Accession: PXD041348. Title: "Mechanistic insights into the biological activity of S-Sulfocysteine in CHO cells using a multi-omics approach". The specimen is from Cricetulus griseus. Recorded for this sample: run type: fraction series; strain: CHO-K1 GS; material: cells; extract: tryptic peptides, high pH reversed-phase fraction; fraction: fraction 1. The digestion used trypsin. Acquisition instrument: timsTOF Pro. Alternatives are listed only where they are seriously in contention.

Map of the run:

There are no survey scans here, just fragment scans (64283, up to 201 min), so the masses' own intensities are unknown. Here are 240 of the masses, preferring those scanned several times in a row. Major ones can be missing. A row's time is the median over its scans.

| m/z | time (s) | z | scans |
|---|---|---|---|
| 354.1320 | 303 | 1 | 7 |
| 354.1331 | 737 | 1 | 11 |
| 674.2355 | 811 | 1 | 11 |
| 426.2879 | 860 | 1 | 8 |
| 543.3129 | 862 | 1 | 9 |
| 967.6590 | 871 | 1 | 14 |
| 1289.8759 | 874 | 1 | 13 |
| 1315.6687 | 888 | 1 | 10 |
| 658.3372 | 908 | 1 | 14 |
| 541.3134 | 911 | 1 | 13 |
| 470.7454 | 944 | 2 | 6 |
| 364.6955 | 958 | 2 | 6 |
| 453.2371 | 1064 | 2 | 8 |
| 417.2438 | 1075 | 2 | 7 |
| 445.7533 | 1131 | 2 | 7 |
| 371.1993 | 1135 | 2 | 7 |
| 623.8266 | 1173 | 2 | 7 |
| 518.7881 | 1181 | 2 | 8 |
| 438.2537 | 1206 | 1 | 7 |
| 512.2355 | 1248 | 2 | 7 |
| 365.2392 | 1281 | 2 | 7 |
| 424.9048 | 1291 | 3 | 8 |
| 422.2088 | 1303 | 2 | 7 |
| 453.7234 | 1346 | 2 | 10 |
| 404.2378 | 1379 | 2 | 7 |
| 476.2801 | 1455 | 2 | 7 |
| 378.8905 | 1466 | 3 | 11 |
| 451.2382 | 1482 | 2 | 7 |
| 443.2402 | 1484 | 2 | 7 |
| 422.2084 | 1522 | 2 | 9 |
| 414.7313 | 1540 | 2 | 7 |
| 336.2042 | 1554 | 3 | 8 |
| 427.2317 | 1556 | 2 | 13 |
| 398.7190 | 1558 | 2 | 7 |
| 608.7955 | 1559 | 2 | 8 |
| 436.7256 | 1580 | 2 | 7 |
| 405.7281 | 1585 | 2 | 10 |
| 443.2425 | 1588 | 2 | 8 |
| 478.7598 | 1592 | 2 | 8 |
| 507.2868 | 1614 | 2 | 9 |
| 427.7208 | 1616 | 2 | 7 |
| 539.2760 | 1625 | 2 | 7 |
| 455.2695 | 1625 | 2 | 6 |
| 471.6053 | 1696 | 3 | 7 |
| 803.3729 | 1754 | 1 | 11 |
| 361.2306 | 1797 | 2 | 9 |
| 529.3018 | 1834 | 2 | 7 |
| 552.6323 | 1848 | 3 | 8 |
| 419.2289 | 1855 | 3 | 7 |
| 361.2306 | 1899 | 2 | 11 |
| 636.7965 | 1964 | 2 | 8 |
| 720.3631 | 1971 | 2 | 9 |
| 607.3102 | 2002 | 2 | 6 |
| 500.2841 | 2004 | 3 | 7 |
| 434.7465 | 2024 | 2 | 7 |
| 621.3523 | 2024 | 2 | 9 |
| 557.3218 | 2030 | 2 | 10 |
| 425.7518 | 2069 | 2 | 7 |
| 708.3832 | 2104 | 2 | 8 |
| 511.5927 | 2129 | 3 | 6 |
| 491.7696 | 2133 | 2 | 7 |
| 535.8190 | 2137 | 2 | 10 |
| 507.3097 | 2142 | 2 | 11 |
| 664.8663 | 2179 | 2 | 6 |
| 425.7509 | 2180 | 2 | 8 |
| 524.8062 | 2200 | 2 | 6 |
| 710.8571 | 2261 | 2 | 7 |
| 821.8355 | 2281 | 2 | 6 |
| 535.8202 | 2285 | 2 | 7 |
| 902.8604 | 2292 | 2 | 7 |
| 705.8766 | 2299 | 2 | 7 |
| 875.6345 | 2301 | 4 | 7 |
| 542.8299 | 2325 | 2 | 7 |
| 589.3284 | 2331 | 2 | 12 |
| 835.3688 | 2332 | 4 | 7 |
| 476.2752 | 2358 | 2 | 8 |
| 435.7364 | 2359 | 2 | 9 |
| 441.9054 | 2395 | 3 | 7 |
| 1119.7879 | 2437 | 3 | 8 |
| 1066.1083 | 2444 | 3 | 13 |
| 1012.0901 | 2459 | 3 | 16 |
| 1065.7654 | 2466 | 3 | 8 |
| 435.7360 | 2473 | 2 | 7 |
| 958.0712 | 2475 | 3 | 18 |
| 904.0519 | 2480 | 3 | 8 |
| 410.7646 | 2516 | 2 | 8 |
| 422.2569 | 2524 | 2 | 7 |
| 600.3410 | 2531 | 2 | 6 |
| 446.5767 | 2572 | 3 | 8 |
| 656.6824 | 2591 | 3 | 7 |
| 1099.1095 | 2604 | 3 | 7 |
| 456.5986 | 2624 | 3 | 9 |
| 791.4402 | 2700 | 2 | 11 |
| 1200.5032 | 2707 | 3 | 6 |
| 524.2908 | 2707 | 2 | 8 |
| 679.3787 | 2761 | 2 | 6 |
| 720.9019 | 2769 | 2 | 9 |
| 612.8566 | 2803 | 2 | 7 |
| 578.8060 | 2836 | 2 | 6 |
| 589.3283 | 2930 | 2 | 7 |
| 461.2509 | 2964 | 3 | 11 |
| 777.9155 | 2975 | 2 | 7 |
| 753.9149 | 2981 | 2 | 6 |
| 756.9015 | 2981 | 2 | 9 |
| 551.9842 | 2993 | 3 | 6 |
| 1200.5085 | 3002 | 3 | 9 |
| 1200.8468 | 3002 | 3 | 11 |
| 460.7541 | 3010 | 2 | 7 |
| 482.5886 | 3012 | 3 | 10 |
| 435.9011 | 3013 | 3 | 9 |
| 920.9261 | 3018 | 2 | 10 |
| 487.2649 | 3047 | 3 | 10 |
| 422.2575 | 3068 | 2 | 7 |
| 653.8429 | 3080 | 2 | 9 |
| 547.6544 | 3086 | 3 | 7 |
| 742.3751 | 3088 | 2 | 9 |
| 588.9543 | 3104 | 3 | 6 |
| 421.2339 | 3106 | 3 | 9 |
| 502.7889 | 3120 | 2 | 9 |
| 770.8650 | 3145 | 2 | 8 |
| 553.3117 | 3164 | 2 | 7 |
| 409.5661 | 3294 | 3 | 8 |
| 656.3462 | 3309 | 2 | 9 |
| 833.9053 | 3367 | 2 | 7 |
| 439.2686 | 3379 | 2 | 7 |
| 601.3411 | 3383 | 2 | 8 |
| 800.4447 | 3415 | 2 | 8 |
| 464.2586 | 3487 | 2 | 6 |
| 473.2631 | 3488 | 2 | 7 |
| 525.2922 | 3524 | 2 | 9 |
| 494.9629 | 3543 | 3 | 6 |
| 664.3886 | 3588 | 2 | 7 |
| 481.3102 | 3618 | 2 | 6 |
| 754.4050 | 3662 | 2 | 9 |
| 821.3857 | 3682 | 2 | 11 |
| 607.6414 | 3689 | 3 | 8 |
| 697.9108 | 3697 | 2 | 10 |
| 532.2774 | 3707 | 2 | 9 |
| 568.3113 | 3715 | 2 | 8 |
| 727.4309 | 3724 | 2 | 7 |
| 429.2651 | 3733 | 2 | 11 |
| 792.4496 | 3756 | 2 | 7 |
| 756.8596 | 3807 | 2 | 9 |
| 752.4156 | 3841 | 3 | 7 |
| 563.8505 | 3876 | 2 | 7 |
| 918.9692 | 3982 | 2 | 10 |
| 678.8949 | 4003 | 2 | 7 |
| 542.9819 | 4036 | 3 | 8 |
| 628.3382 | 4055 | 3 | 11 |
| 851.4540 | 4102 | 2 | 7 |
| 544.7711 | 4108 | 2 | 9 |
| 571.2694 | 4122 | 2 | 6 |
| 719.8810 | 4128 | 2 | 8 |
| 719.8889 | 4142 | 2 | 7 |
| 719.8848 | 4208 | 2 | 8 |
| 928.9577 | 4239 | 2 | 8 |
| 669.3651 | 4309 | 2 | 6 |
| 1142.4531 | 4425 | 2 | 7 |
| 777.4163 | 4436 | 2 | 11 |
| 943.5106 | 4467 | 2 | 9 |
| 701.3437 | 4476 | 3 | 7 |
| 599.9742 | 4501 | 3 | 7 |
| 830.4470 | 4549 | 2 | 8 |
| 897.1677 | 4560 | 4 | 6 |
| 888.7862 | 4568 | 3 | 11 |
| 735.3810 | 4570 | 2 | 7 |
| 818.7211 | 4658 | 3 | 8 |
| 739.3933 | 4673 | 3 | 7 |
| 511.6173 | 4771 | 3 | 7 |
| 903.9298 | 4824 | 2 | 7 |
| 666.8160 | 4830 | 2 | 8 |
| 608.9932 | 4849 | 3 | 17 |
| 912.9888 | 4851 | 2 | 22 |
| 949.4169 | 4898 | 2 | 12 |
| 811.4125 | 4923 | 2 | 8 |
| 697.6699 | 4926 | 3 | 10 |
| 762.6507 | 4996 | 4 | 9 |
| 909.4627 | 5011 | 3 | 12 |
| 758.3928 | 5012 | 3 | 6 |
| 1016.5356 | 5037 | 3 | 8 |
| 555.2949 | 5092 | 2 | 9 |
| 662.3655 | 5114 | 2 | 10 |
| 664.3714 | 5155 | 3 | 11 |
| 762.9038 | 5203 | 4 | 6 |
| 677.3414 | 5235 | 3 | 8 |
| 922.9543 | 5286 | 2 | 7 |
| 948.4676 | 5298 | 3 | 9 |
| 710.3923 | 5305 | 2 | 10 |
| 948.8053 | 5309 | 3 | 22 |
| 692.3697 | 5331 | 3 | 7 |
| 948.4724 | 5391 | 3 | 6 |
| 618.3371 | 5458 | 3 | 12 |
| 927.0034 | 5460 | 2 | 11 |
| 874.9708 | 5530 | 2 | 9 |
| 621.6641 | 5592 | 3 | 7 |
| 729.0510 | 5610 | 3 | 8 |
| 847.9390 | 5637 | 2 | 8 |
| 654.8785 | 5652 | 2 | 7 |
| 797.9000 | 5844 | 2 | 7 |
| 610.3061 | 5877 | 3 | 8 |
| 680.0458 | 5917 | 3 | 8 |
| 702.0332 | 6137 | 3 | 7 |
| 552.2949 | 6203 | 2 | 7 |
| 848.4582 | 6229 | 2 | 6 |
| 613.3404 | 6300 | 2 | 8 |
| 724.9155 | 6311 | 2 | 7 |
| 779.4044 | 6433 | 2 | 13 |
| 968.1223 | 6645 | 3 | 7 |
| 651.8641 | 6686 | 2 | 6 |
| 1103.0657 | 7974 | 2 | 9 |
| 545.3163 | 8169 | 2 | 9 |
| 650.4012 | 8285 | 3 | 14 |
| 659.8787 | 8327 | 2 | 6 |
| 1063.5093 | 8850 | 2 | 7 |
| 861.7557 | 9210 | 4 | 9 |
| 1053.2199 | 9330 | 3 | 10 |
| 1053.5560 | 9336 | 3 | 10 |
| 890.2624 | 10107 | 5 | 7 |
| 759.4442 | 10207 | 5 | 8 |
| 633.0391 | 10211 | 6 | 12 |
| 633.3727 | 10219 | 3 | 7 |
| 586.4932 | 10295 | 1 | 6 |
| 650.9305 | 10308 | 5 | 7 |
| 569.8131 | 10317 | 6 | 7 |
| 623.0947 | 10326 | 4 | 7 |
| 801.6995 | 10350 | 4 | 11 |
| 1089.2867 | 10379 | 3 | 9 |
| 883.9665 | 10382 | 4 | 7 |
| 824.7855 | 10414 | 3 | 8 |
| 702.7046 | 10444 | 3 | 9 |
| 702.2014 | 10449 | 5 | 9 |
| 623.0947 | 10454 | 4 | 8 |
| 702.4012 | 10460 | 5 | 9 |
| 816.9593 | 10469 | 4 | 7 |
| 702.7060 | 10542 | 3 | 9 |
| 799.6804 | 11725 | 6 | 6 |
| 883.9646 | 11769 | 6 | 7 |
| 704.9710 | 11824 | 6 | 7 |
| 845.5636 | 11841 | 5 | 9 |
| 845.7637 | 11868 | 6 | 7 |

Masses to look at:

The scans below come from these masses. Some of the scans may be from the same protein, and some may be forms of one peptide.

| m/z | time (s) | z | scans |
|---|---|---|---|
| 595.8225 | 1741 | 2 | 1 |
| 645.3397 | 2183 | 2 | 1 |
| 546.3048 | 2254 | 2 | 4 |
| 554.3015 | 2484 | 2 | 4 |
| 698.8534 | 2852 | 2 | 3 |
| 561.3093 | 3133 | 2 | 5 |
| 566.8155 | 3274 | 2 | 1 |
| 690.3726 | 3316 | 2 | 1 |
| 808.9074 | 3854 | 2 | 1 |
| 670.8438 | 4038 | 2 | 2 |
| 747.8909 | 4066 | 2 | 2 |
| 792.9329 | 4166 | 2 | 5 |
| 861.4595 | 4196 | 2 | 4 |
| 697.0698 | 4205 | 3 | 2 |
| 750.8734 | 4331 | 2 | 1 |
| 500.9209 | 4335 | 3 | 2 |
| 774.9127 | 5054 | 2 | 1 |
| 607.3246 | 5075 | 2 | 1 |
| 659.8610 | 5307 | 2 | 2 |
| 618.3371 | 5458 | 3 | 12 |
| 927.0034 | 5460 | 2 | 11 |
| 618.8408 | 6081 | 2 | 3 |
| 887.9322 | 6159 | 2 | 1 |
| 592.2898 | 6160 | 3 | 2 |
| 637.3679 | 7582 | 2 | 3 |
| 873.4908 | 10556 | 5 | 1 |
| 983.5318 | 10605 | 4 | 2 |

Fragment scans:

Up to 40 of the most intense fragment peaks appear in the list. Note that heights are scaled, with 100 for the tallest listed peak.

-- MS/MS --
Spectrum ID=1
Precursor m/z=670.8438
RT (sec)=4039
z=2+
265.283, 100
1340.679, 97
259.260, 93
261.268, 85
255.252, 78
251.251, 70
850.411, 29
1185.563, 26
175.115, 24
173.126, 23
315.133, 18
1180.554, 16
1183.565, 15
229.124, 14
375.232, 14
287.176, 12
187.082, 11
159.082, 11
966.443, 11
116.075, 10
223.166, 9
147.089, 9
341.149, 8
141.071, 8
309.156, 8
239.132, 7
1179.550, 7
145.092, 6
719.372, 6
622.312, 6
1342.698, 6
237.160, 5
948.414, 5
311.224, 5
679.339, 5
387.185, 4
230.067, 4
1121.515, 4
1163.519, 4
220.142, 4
Suggested sequence: (tmtpro)-ADMGTADSLR (moderate, 75%); else other (very weak, 25%)
Fragment matches:
175.115	y1
375.232	y3
622.312	b3
679.339	b4
719.372	y7
850.411	y8
948.414	y9-NH3
966.443	b7
1340.679	precursor

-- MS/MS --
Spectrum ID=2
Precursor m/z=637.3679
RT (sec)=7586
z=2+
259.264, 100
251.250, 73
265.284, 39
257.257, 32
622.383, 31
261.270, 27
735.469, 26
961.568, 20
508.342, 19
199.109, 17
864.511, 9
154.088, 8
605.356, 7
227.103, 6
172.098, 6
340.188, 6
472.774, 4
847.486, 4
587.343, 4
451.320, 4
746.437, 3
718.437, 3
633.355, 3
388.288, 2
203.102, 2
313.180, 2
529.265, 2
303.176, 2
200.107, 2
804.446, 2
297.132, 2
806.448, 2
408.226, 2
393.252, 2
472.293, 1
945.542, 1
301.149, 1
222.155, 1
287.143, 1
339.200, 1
Suggested sequence: unidentified

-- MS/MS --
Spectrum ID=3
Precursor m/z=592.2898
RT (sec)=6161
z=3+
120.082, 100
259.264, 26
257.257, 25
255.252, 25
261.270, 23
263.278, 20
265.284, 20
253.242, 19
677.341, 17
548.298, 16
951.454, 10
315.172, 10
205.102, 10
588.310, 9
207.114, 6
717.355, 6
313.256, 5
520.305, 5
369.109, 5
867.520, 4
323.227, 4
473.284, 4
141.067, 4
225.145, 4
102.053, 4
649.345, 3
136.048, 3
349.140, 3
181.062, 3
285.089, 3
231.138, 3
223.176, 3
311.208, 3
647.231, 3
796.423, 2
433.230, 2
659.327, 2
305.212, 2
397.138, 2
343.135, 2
Suggested sequence: (tmtpro)-ENEFSFEDNAIR (very strong, 99%)
Fragment matches:
120.082	immonium F
305.212	whole tag
473.284	y4
520.305	a2
548.298	b2
588.310	y5
649.345	a3
659.327	b3-H2O
677.341	b3
717.355	y6
951.454	y8

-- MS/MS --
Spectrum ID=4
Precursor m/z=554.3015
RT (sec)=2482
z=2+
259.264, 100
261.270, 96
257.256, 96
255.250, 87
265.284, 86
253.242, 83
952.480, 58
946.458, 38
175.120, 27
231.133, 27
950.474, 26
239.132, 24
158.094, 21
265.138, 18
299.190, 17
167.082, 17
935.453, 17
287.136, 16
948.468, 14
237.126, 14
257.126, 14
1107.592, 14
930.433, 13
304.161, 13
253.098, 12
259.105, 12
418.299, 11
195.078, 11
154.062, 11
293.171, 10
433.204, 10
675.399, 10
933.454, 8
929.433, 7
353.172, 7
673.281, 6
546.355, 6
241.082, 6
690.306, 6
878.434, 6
Suggested sequence: (tmtpro)-LGAEEER (moderate, 70%); else other (very weak, 30%)
Fragment matches:
158.094	y1-NH3
175.120	y1
287.136	y2-NH3
304.161	y2
418.299	b1
433.204	y3
546.355	b3
673.281	y6-NH3
675.399	b4
690.306	y6
1107.592	precursor

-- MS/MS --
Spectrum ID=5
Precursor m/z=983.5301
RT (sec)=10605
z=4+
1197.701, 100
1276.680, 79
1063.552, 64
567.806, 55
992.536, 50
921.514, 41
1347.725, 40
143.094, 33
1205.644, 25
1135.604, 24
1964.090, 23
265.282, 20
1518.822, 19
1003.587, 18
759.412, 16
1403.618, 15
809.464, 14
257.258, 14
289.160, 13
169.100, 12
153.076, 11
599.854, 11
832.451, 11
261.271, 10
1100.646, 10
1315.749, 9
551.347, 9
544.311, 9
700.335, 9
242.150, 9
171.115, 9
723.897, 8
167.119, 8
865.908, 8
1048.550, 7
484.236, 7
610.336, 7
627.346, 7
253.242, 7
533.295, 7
Suggested sequence: (tmtpro)-GSSGASVAAAAAAAVAVVESMVTATEVAPPPPPVEVPIR (weak, 60%); else other (weak, 40%)
Fragment matches:
242.150	int VAA
832.451	b7-H2O
921.514	b8
992.536	b9
1003.587	y9
1063.552	b10
1100.646	y10
1197.701	y11
1205.644	b12
1276.680	b13
1347.725	b14

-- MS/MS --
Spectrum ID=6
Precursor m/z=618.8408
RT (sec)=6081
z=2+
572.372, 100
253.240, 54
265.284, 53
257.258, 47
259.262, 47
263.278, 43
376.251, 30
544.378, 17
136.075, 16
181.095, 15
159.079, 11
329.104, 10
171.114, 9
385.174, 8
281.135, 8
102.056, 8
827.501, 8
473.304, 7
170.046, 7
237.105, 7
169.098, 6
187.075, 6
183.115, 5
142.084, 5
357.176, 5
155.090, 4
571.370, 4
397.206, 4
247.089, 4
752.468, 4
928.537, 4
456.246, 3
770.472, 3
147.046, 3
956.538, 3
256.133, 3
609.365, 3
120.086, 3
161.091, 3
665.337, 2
Suggested sequence: (tmtpro)-APVPTGEVY (very strong, 98%)
Fragment matches:
102.056	immonium E
136.075	immonium Y
376.251	b1
385.174	int PTGE
473.304	b2
544.378	a3
572.372	b3
752.468	b5-H2O
770.472	b5
827.501	b6
928.537	a7
956.538	b7

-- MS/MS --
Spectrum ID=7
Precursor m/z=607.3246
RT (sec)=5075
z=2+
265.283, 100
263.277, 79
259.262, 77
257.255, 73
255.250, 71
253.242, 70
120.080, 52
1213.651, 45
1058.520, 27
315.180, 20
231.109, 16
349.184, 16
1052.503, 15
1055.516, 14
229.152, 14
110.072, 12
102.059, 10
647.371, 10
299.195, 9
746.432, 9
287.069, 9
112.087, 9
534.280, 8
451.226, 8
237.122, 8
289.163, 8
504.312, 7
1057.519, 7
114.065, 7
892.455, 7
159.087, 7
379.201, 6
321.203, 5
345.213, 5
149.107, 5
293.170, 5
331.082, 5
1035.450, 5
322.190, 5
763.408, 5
Suggested sequence: not identified

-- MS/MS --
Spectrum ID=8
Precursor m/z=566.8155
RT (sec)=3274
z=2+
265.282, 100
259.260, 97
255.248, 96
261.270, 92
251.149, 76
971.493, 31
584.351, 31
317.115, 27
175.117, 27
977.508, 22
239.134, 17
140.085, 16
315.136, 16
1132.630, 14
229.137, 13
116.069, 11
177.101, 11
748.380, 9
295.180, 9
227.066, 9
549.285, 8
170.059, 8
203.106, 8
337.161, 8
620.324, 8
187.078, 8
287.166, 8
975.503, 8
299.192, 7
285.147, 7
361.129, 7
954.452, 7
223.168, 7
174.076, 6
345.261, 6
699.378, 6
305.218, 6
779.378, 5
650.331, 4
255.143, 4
Suggested sequence: (tmtpro)-EDAQLPR (strong, 90%)
Fragment matches:
175.117	y1
255.143	y2-NH3
549.285	b2
584.351	y5
620.324	b3
699.378	y6
748.380	b4
1132.630	precursor

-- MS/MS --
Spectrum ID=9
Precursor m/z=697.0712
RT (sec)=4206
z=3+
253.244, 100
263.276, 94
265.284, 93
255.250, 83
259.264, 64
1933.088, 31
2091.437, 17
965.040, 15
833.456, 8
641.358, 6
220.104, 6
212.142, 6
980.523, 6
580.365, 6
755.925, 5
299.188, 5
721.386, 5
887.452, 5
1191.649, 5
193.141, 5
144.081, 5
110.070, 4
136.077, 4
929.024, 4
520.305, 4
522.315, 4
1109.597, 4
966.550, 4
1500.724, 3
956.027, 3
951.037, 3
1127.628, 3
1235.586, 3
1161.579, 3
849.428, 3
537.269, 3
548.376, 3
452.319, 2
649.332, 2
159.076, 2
Suggested sequence: (tmtpro)-GSAEAEK(tmtpro)VEEK(tmtpro) (strong, 90%)
Fragment matches:
520.305	b3
580.365	y2
641.358	b7++
849.428	b6

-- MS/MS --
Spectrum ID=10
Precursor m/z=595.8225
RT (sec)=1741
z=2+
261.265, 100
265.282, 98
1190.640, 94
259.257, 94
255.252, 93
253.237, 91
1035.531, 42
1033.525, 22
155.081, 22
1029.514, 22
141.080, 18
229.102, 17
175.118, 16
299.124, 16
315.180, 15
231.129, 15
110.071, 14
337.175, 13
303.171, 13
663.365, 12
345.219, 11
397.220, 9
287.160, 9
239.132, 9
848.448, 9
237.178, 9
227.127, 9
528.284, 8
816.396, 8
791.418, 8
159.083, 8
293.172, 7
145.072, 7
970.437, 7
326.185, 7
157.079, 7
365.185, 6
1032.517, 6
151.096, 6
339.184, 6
Suggested sequence: (tmtpro)-AASEAGGPAR (moderate, 65%); else other (very weak, 35%)
Fragment matches:
175.118	y1
326.185	y3-NH3
528.284	y6
663.365	b4
791.418	b6
848.448	b7
1190.640	precursor

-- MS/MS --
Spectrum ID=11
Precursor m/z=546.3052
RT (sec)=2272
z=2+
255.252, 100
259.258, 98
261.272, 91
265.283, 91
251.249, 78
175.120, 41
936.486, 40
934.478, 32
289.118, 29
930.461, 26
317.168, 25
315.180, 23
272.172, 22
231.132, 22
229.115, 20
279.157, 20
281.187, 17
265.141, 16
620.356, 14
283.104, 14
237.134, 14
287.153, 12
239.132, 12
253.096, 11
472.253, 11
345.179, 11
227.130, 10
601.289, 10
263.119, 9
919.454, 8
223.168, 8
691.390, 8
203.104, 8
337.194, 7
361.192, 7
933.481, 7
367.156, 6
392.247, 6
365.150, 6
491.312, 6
Suggested sequence: (tmtpro)-SVEAEPR (strong, 90%)
Fragment matches:
175.120	y1
272.172	y2
392.247	b1
472.253	y4
491.312	b2
601.289	y5
620.356	b3
691.390	b4

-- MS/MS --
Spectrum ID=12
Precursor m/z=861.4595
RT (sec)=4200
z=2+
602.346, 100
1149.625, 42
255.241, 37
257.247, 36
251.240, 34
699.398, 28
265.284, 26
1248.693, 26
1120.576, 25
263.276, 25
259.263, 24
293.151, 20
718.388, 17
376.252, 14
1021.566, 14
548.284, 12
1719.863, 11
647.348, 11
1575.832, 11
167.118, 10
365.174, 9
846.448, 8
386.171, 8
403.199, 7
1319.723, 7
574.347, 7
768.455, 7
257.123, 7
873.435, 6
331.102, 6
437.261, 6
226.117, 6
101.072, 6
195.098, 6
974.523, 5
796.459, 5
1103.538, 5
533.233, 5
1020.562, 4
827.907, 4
Suggested sequence: (tmtpro)-APEPPPQQVAQQQ (very strong, 99%)
Fragment matches:
101.072	immonium Q
226.117	int PQ
257.123	y2-H2O
376.252	b1
386.171	y3-NH3
403.199	y3
548.284	int PPPQQ
574.347	a3
602.346	b3
647.348	int PPPQQV
699.398	b4
768.455	a5
796.459	b5
1021.566	b7
1103.538	y10-NH3
1120.576	y10
1149.625	b8
1248.693	b9
1319.723	b10
1575.832	b12

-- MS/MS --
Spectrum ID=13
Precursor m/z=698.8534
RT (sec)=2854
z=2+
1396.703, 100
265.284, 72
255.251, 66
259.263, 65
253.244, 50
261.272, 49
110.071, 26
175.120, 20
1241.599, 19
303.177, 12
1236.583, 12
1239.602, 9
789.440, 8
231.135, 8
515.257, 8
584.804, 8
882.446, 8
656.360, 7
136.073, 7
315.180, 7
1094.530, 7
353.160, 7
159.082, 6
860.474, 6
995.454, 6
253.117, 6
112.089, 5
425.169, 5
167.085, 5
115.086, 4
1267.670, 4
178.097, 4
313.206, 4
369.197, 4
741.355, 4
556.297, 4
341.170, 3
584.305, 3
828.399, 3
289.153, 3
Suggested sequence: (tmtpro)-TYSPEPDQR (moderate, 70%); else other (very weak, 30%)
Fragment matches:
136.073	immonium Y
175.120	y1
303.177	y2
515.257	y4
656.360	b3
741.355	y6
828.399	y7
882.446	b5
1094.530	b7
1396.703	precursor

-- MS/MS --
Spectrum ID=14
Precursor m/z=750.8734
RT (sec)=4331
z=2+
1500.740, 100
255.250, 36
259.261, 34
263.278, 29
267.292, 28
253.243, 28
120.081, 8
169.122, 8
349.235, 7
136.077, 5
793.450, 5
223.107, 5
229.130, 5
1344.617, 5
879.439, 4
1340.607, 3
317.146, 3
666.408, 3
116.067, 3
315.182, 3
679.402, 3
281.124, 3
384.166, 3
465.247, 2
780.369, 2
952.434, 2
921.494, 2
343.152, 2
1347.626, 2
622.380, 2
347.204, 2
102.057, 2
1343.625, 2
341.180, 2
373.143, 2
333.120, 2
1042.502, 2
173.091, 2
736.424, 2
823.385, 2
Suggested sequence: (tmtpro)-C(cam)ASAEEFVQR (strong, 90%)
Fragment matches:
120.081	immonium F
465.247	b1
823.385	b5
952.434	b6
1500.740	precursor

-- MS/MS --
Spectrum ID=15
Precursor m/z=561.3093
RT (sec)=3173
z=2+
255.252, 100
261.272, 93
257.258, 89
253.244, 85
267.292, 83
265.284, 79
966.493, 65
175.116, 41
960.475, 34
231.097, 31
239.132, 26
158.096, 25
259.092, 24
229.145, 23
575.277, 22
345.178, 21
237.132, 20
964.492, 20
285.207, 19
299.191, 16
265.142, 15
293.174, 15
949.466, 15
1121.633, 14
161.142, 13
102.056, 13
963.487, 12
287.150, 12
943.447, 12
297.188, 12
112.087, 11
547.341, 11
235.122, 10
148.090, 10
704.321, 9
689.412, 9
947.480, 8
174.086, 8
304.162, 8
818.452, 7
Suggested sequence: (tmtpro)-LEAAEER (strong, 90%)
Fragment matches:
102.056	immonium E
112.087	immonium R-NH3
175.116	y1
304.162	y2
547.341	b2
575.277	y5
689.412	b4
704.321	y6
818.452	b5

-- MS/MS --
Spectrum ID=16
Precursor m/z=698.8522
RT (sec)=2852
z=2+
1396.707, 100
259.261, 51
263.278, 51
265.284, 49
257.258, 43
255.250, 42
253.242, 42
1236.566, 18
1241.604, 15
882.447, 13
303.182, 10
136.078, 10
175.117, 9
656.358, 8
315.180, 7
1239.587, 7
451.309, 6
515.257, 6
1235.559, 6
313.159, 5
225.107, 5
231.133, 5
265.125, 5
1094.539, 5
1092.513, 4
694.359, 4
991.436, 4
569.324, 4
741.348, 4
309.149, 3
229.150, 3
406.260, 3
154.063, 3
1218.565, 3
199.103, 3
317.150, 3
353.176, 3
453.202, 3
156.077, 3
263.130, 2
Suggested sequence: (tmtpro)-TYSPEPDQR (moderate, 80%); else other (very weak, 20%)
Fragment matches:
136.078	immonium Y
175.117	y1
303.182	y2
406.260	b1
515.257	y4
569.324	b2
656.358	b3
741.348	y6
882.447	b5
991.436	y8
1094.539	b7

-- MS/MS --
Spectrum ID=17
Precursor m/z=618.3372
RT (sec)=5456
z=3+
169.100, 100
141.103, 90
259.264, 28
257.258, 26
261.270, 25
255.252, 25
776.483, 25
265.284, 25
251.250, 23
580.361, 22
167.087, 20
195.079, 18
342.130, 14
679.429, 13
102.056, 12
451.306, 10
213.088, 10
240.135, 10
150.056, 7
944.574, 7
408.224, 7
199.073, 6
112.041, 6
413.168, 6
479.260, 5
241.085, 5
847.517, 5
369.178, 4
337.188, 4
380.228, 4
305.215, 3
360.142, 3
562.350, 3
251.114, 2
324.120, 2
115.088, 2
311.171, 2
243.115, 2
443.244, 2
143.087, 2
Suggested sequence: (ac)-SETAPAAPAAPAPVEK(tmtpro) (strong, 90%)
Fragment matches:
102.056	a1
240.135	int APA
241.085	b2-H2O
305.215	whole tag
311.171	int APAA
337.188	int PAAP
342.130	b3-H2O
360.142	b3
380.228	y4-NH3++
408.224	int PAAPA
413.168	b4-H2O
479.260	int PAAPAA
562.350	y2-H2O
580.361	y2
679.429	y3
776.483	y4
847.517	y5
944.574	y6

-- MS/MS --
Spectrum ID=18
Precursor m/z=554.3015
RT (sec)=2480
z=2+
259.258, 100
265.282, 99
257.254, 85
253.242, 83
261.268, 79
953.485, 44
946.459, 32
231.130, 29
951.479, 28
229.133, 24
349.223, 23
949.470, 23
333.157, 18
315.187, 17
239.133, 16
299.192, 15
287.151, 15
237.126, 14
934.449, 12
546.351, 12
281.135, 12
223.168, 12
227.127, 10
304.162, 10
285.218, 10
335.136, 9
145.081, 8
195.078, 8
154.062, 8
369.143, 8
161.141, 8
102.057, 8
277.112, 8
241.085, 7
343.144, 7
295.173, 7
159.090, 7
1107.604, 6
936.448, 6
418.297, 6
Suggested sequence: unidentified

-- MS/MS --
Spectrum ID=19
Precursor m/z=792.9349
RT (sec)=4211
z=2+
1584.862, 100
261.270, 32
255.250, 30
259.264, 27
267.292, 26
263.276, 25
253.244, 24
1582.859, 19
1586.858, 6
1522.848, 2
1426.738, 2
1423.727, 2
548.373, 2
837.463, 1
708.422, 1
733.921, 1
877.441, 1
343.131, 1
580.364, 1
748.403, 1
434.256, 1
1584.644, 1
Suggested sequence: (tmtpro)-DRDGEQEK(tmtpro) (weak, 55%); else other (weak, 45%)
Fragment matches:
580.364	y2
708.422	y3
748.403	b4
837.463	y4
877.441	b5

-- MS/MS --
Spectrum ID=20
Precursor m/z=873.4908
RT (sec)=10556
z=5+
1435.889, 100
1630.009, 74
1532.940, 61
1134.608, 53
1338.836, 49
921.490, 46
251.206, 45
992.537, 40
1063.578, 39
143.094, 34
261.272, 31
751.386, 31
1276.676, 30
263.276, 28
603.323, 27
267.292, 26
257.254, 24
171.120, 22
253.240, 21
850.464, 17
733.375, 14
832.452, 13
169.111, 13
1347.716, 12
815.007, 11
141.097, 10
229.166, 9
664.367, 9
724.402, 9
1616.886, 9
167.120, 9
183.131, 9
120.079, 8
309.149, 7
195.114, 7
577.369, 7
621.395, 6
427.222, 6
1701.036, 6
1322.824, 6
Suggested sequence: (tmtpro)-GSSGASVAAAAAAAVAVVESMVTATEVAPPPPPVEVPIRK(tmtpro) (strong, 90%)
Fragment matches:
195.114	int PP
621.395	y8++
664.367	b5
733.375	b6-H2O
751.386	b6
832.452	b7-H2O
850.464	b7
921.490	b8
992.537	b9
1063.578	b10
1134.608	b11
1276.676	b13
1338.836	y9
1347.716	b14
1435.889	y10
1532.940	y11
1616.886	b17
1630.009	y12
1701.036	y13

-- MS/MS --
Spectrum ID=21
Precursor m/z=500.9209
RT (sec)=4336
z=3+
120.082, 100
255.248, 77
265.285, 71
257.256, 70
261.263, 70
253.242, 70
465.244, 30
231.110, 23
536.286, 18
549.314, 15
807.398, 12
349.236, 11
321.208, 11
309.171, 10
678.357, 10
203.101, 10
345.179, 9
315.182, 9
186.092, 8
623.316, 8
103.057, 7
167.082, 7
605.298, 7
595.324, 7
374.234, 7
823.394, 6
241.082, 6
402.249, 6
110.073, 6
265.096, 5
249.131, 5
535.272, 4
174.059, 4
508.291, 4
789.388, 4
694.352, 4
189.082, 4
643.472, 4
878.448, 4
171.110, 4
Suggested sequence: (tmtpro)-C(cam)ASAEEFVQR (very strong, 99%)
Fragment matches:
120.082	immonium F
402.249	y3
465.244	b1
508.291	a2
536.286	b2
549.314	y4
595.324	a3
605.298	b3-H2O
623.316	b3
678.357	y5
694.352	b4
789.388	y6-H2O
807.398	y6
823.394	b5
878.448	y7

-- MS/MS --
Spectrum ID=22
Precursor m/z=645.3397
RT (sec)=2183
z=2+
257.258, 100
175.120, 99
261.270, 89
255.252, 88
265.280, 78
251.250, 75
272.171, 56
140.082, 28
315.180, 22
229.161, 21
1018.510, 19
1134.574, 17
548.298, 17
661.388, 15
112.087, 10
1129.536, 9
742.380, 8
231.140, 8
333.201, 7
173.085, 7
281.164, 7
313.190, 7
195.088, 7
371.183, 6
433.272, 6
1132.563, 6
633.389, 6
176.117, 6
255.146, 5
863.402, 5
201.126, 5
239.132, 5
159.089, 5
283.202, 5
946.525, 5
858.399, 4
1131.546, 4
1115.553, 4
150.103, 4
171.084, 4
Suggested sequence: (tmtpro)-QDIQNDPR (very strong, 98%)
Fragment matches:
112.087	immonium R-NH3
175.120	y1
255.146	y2-NH3
272.171	y2
433.272	b1
548.298	b2
633.389	a3
661.388	b3
742.380	y6
1018.510	b6
1115.553	b7

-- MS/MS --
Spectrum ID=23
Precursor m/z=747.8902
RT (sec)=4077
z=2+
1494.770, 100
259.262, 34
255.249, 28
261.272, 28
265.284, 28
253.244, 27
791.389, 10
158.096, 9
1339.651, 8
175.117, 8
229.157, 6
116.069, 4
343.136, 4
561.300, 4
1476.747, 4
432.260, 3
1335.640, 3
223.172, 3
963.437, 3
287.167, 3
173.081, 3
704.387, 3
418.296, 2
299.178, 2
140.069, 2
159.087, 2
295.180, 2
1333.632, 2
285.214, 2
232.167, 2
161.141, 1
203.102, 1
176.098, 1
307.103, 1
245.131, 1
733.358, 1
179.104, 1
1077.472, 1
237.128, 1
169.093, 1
Suggested sequence: (tmtpro)-LNGDTEEGLSR (strong, 90%)
Fragment matches:
175.117	y1
418.296	b1
432.260	y4
561.300	y5
704.387	b4
791.389	y7
963.437	y9
1077.472	y10
1494.770	precursor

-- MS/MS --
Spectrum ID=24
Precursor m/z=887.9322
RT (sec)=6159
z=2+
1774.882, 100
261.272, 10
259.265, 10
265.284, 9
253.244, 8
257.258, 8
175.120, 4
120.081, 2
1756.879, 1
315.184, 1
Suggested sequence: (tmtpro)-ENEFSFEDNAIR (weak, 60%); else other (weak, 40%)
Fragment matches:
120.081	immonium F
175.120	y1

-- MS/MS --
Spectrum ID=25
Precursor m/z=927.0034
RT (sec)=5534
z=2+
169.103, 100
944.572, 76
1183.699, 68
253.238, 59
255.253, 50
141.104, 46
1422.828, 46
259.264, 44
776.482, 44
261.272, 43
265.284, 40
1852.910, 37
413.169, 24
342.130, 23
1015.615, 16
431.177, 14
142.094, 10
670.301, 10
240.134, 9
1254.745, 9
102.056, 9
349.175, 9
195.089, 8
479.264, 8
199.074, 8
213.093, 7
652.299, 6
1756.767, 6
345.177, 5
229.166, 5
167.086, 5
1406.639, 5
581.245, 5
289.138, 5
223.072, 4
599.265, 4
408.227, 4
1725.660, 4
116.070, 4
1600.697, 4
Suggested sequence: (ac)-SETAPAAPAAPAPVEK(tmtpro) (strong, 90%)
Fragment matches:
102.056	a1
240.134	int APA
342.130	b3-H2O
408.227	int PAAPA
413.169	b4-H2O
431.177	b4
479.264	int PAAPAA
599.265	b6
652.299	b7-H2O
670.301	b7
776.482	y4
944.572	y6
1015.615	y7
1183.699	y9
1254.745	y10
1422.828	y12

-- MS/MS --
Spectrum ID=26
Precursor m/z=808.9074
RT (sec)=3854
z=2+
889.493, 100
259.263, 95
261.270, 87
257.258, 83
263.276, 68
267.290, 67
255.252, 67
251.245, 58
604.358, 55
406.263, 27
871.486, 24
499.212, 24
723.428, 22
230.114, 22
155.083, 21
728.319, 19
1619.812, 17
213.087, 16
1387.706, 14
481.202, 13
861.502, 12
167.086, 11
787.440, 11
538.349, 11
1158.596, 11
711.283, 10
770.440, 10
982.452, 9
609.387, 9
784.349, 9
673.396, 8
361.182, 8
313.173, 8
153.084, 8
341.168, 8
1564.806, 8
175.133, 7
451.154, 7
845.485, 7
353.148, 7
Suggested sequence: (tmtpro)-TPTPSTPGDTQPN (strong, 85%); else other (very weak, 15%)
Fragment matches:
213.087	y2-NH3
230.114	y2
406.263	b1
499.212	int PGDTQ
604.358	b3
711.283	y7-NH3
728.319	y7
770.440	b5-H2O
861.502	a6
871.486	b6-H2O
889.493	b6
1158.596	b9
1387.706	b11

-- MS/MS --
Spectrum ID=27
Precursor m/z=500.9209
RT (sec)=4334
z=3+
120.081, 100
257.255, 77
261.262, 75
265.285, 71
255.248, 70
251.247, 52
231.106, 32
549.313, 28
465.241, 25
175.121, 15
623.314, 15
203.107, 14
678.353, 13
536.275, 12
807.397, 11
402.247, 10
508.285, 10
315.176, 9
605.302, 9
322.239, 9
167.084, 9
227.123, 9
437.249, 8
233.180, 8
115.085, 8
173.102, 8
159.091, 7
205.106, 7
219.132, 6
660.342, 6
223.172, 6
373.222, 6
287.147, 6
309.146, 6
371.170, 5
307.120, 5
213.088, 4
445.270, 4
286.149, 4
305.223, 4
Same precursor as scan 21 and at about the same time. Shared peaks include scan 21's b1, b2, b3, y3, y4, y5 and y6.
Suggested sequence: (tmtpro)-C(cam)ASAEEFVQR (very strong, 99%)
Fragment matches:
120.081	immonium F
175.121	y1
286.149	y2-NH3
402.247	y3
437.249	a1
465.241	b1
508.285	a2
536.275	b2
549.313	y4
605.302	b3-H2O
623.314	b3
660.342	y5-H2O
678.353	y5
807.397	y6

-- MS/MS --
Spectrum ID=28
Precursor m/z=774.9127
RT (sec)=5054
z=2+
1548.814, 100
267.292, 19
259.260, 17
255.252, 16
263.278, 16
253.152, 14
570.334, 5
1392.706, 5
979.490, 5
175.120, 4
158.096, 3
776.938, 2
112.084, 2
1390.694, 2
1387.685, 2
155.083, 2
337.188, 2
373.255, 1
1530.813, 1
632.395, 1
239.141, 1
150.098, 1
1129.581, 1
Suggested sequence: (tmtpro)-DTETLDLGGPAR (strong, 90%)
Fragment matches:
175.120	y1
570.334	y6
979.490	b6
1129.581	y11
1548.814	precursor

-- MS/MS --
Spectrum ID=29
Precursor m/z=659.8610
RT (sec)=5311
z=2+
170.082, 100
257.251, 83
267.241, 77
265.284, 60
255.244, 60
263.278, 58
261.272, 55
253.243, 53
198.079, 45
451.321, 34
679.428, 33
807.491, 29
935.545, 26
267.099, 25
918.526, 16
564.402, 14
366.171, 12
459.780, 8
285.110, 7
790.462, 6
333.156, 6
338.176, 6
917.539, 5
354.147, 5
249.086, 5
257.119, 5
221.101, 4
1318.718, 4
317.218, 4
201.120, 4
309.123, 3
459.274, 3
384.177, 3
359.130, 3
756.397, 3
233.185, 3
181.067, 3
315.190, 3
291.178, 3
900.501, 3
Suggested sequence: no confident match

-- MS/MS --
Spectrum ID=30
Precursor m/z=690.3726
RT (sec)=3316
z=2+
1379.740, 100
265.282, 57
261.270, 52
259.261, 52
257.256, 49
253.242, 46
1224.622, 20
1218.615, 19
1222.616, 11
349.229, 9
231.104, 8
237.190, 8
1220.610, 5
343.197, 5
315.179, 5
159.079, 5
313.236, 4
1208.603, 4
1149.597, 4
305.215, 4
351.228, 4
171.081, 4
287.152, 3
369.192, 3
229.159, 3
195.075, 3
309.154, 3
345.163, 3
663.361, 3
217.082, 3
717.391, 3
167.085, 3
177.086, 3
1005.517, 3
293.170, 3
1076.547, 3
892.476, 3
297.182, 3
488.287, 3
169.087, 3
Suggested sequence: (tmtpro)-AASETQALER (weak, 60%); else other (weak, 40%)
Fragment matches:
305.215	whole tag
488.287	y4
663.361	b4
717.391	y6
892.476	b6
1379.740	precursor

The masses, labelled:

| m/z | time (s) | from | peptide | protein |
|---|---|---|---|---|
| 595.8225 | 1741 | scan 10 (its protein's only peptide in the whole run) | (tmtpro)-AASEAGGPAR (uncertain) | Irs1, if the peptide is right (rests on one peptide) |
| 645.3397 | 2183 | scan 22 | (tmtpro)-QDIQNDPR | Chd4 |
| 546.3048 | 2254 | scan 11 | (tmtpro)-SVEAEPR | Osbpl2 |
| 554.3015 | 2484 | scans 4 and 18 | (tmtpro)-LGAEEER (uncertain) | SH3 and multiple ankyrin repeat domains protein 3 (A0A8C2MSJ1), if the peptide is right |
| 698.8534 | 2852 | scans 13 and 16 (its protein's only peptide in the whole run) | (tmtpro)-TYSPEPDQR (uncertain) | Tpp1, if the peptide is right (rests on one peptide) |
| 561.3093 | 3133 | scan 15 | (tmtpro)-LEAAEER | Calnexin (A0A061I3K8) |
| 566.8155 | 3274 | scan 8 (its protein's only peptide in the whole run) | (tmtpro)-EDAQLPR | Smap2 (rests on one peptide) |
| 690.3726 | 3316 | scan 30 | (tmtpro)-AASETQALER (uncertain) | Osbpl2, if the peptide is right |
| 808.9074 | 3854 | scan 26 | (tmtpro)-TPTPSTPGDTQPN | Chd4 |
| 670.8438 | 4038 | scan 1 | (tmtpro)-ADMGTADSLR (uncertain) | E3 ubiquitin-protein ligase HECTD3 (G3GYR1), if the peptide is right |
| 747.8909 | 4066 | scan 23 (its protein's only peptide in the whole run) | (tmtpro)-LNGDTEEGLSR | Ddx50 (rests on one peptide) |
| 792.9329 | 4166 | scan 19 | (tmtpro)-DRDGEQEK(tmtpro) (uncertain) | SH3 and multiple ankyrin repeat domains protein 3 (A0A8C2MSJ1), if the peptide is right |
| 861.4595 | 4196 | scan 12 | (tmtpro)-APEPPPQQVAQQQ | Chd4 |
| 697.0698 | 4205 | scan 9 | (tmtpro)-GSAEAEK(tmtpro)VEEK(tmtpro) | Chd4 |
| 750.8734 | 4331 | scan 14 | (tmtpro)-C(cam)ASAEEFVQR | Dhx16 |
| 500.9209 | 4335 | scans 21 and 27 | (tmtpro)-C(cam)ASAEEFVQR | Dhx16 |
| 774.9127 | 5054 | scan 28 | (tmtpro)-DTETLDLGGPAR | Dhx16 |
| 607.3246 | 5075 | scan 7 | unlabelled | - |
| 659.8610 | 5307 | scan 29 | unlabelled | - |
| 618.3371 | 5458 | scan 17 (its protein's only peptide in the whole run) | (ac)-SETAPAAPAAPAPVEK(tmtpro) | Histone H1.3 (A0A9J7JEG9) (rests on one peptide) |
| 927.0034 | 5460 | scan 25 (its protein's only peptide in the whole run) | (ac)-SETAPAAPAAPAPVEK(tmtpro) | Histone H1.3 (A0A9J7JEG9) (rests on one peptide) |
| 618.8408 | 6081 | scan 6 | (tmtpro)-APVPTGEVY | Calnexin (A0A061I3K8) |
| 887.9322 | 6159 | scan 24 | (tmtpro)-ENEFSFEDNAIR (uncertain) | Chd4, if the peptide is right |
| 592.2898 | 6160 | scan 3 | (tmtpro)-ENEFSFEDNAIR | Chd4 |
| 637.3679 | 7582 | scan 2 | unlabelled | - |
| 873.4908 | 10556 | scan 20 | (tmtpro)-GSSGASVAAAAAAAVAVVESMVTATEVAPPPPPVEVPIRK(tmtpro) | Chd4 |
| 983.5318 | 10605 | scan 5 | (tmtpro)-GSSGASVAAAAAAAVAVVESMVTATEVAPPPPPVEVPIR (uncertain) | Chd4, if the peptide is right |

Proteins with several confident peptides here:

- Scans 3, 9, 12, 20, 22 and 26: 6 peptides of Chromodomain-helicase-DNA-binding protein 4 (Chd4, A0A9J7GE95). These scans cover residues 220-259, 818-829, 1568-1580, 1679-1689, 1792-1799 and 1942-1954 of its 1954 residues. Scans 5 and 24 may belong here too.
- Scans 6 and 15: 2 peptides of Calnexin (H671_7g18220, A0A061I3K8). These scans cover residues 63-71 and 475-481 of its 1479 residues.
- Scans 14, 21, 27 and 28: 2 peptides of Pre-mRNA-splicing factor ATP-dependent RNA helicase DHX16 (Dhx16, A0A8C2LR22). These scans cover residues 37-46 and 49-60 of its 1045 residues.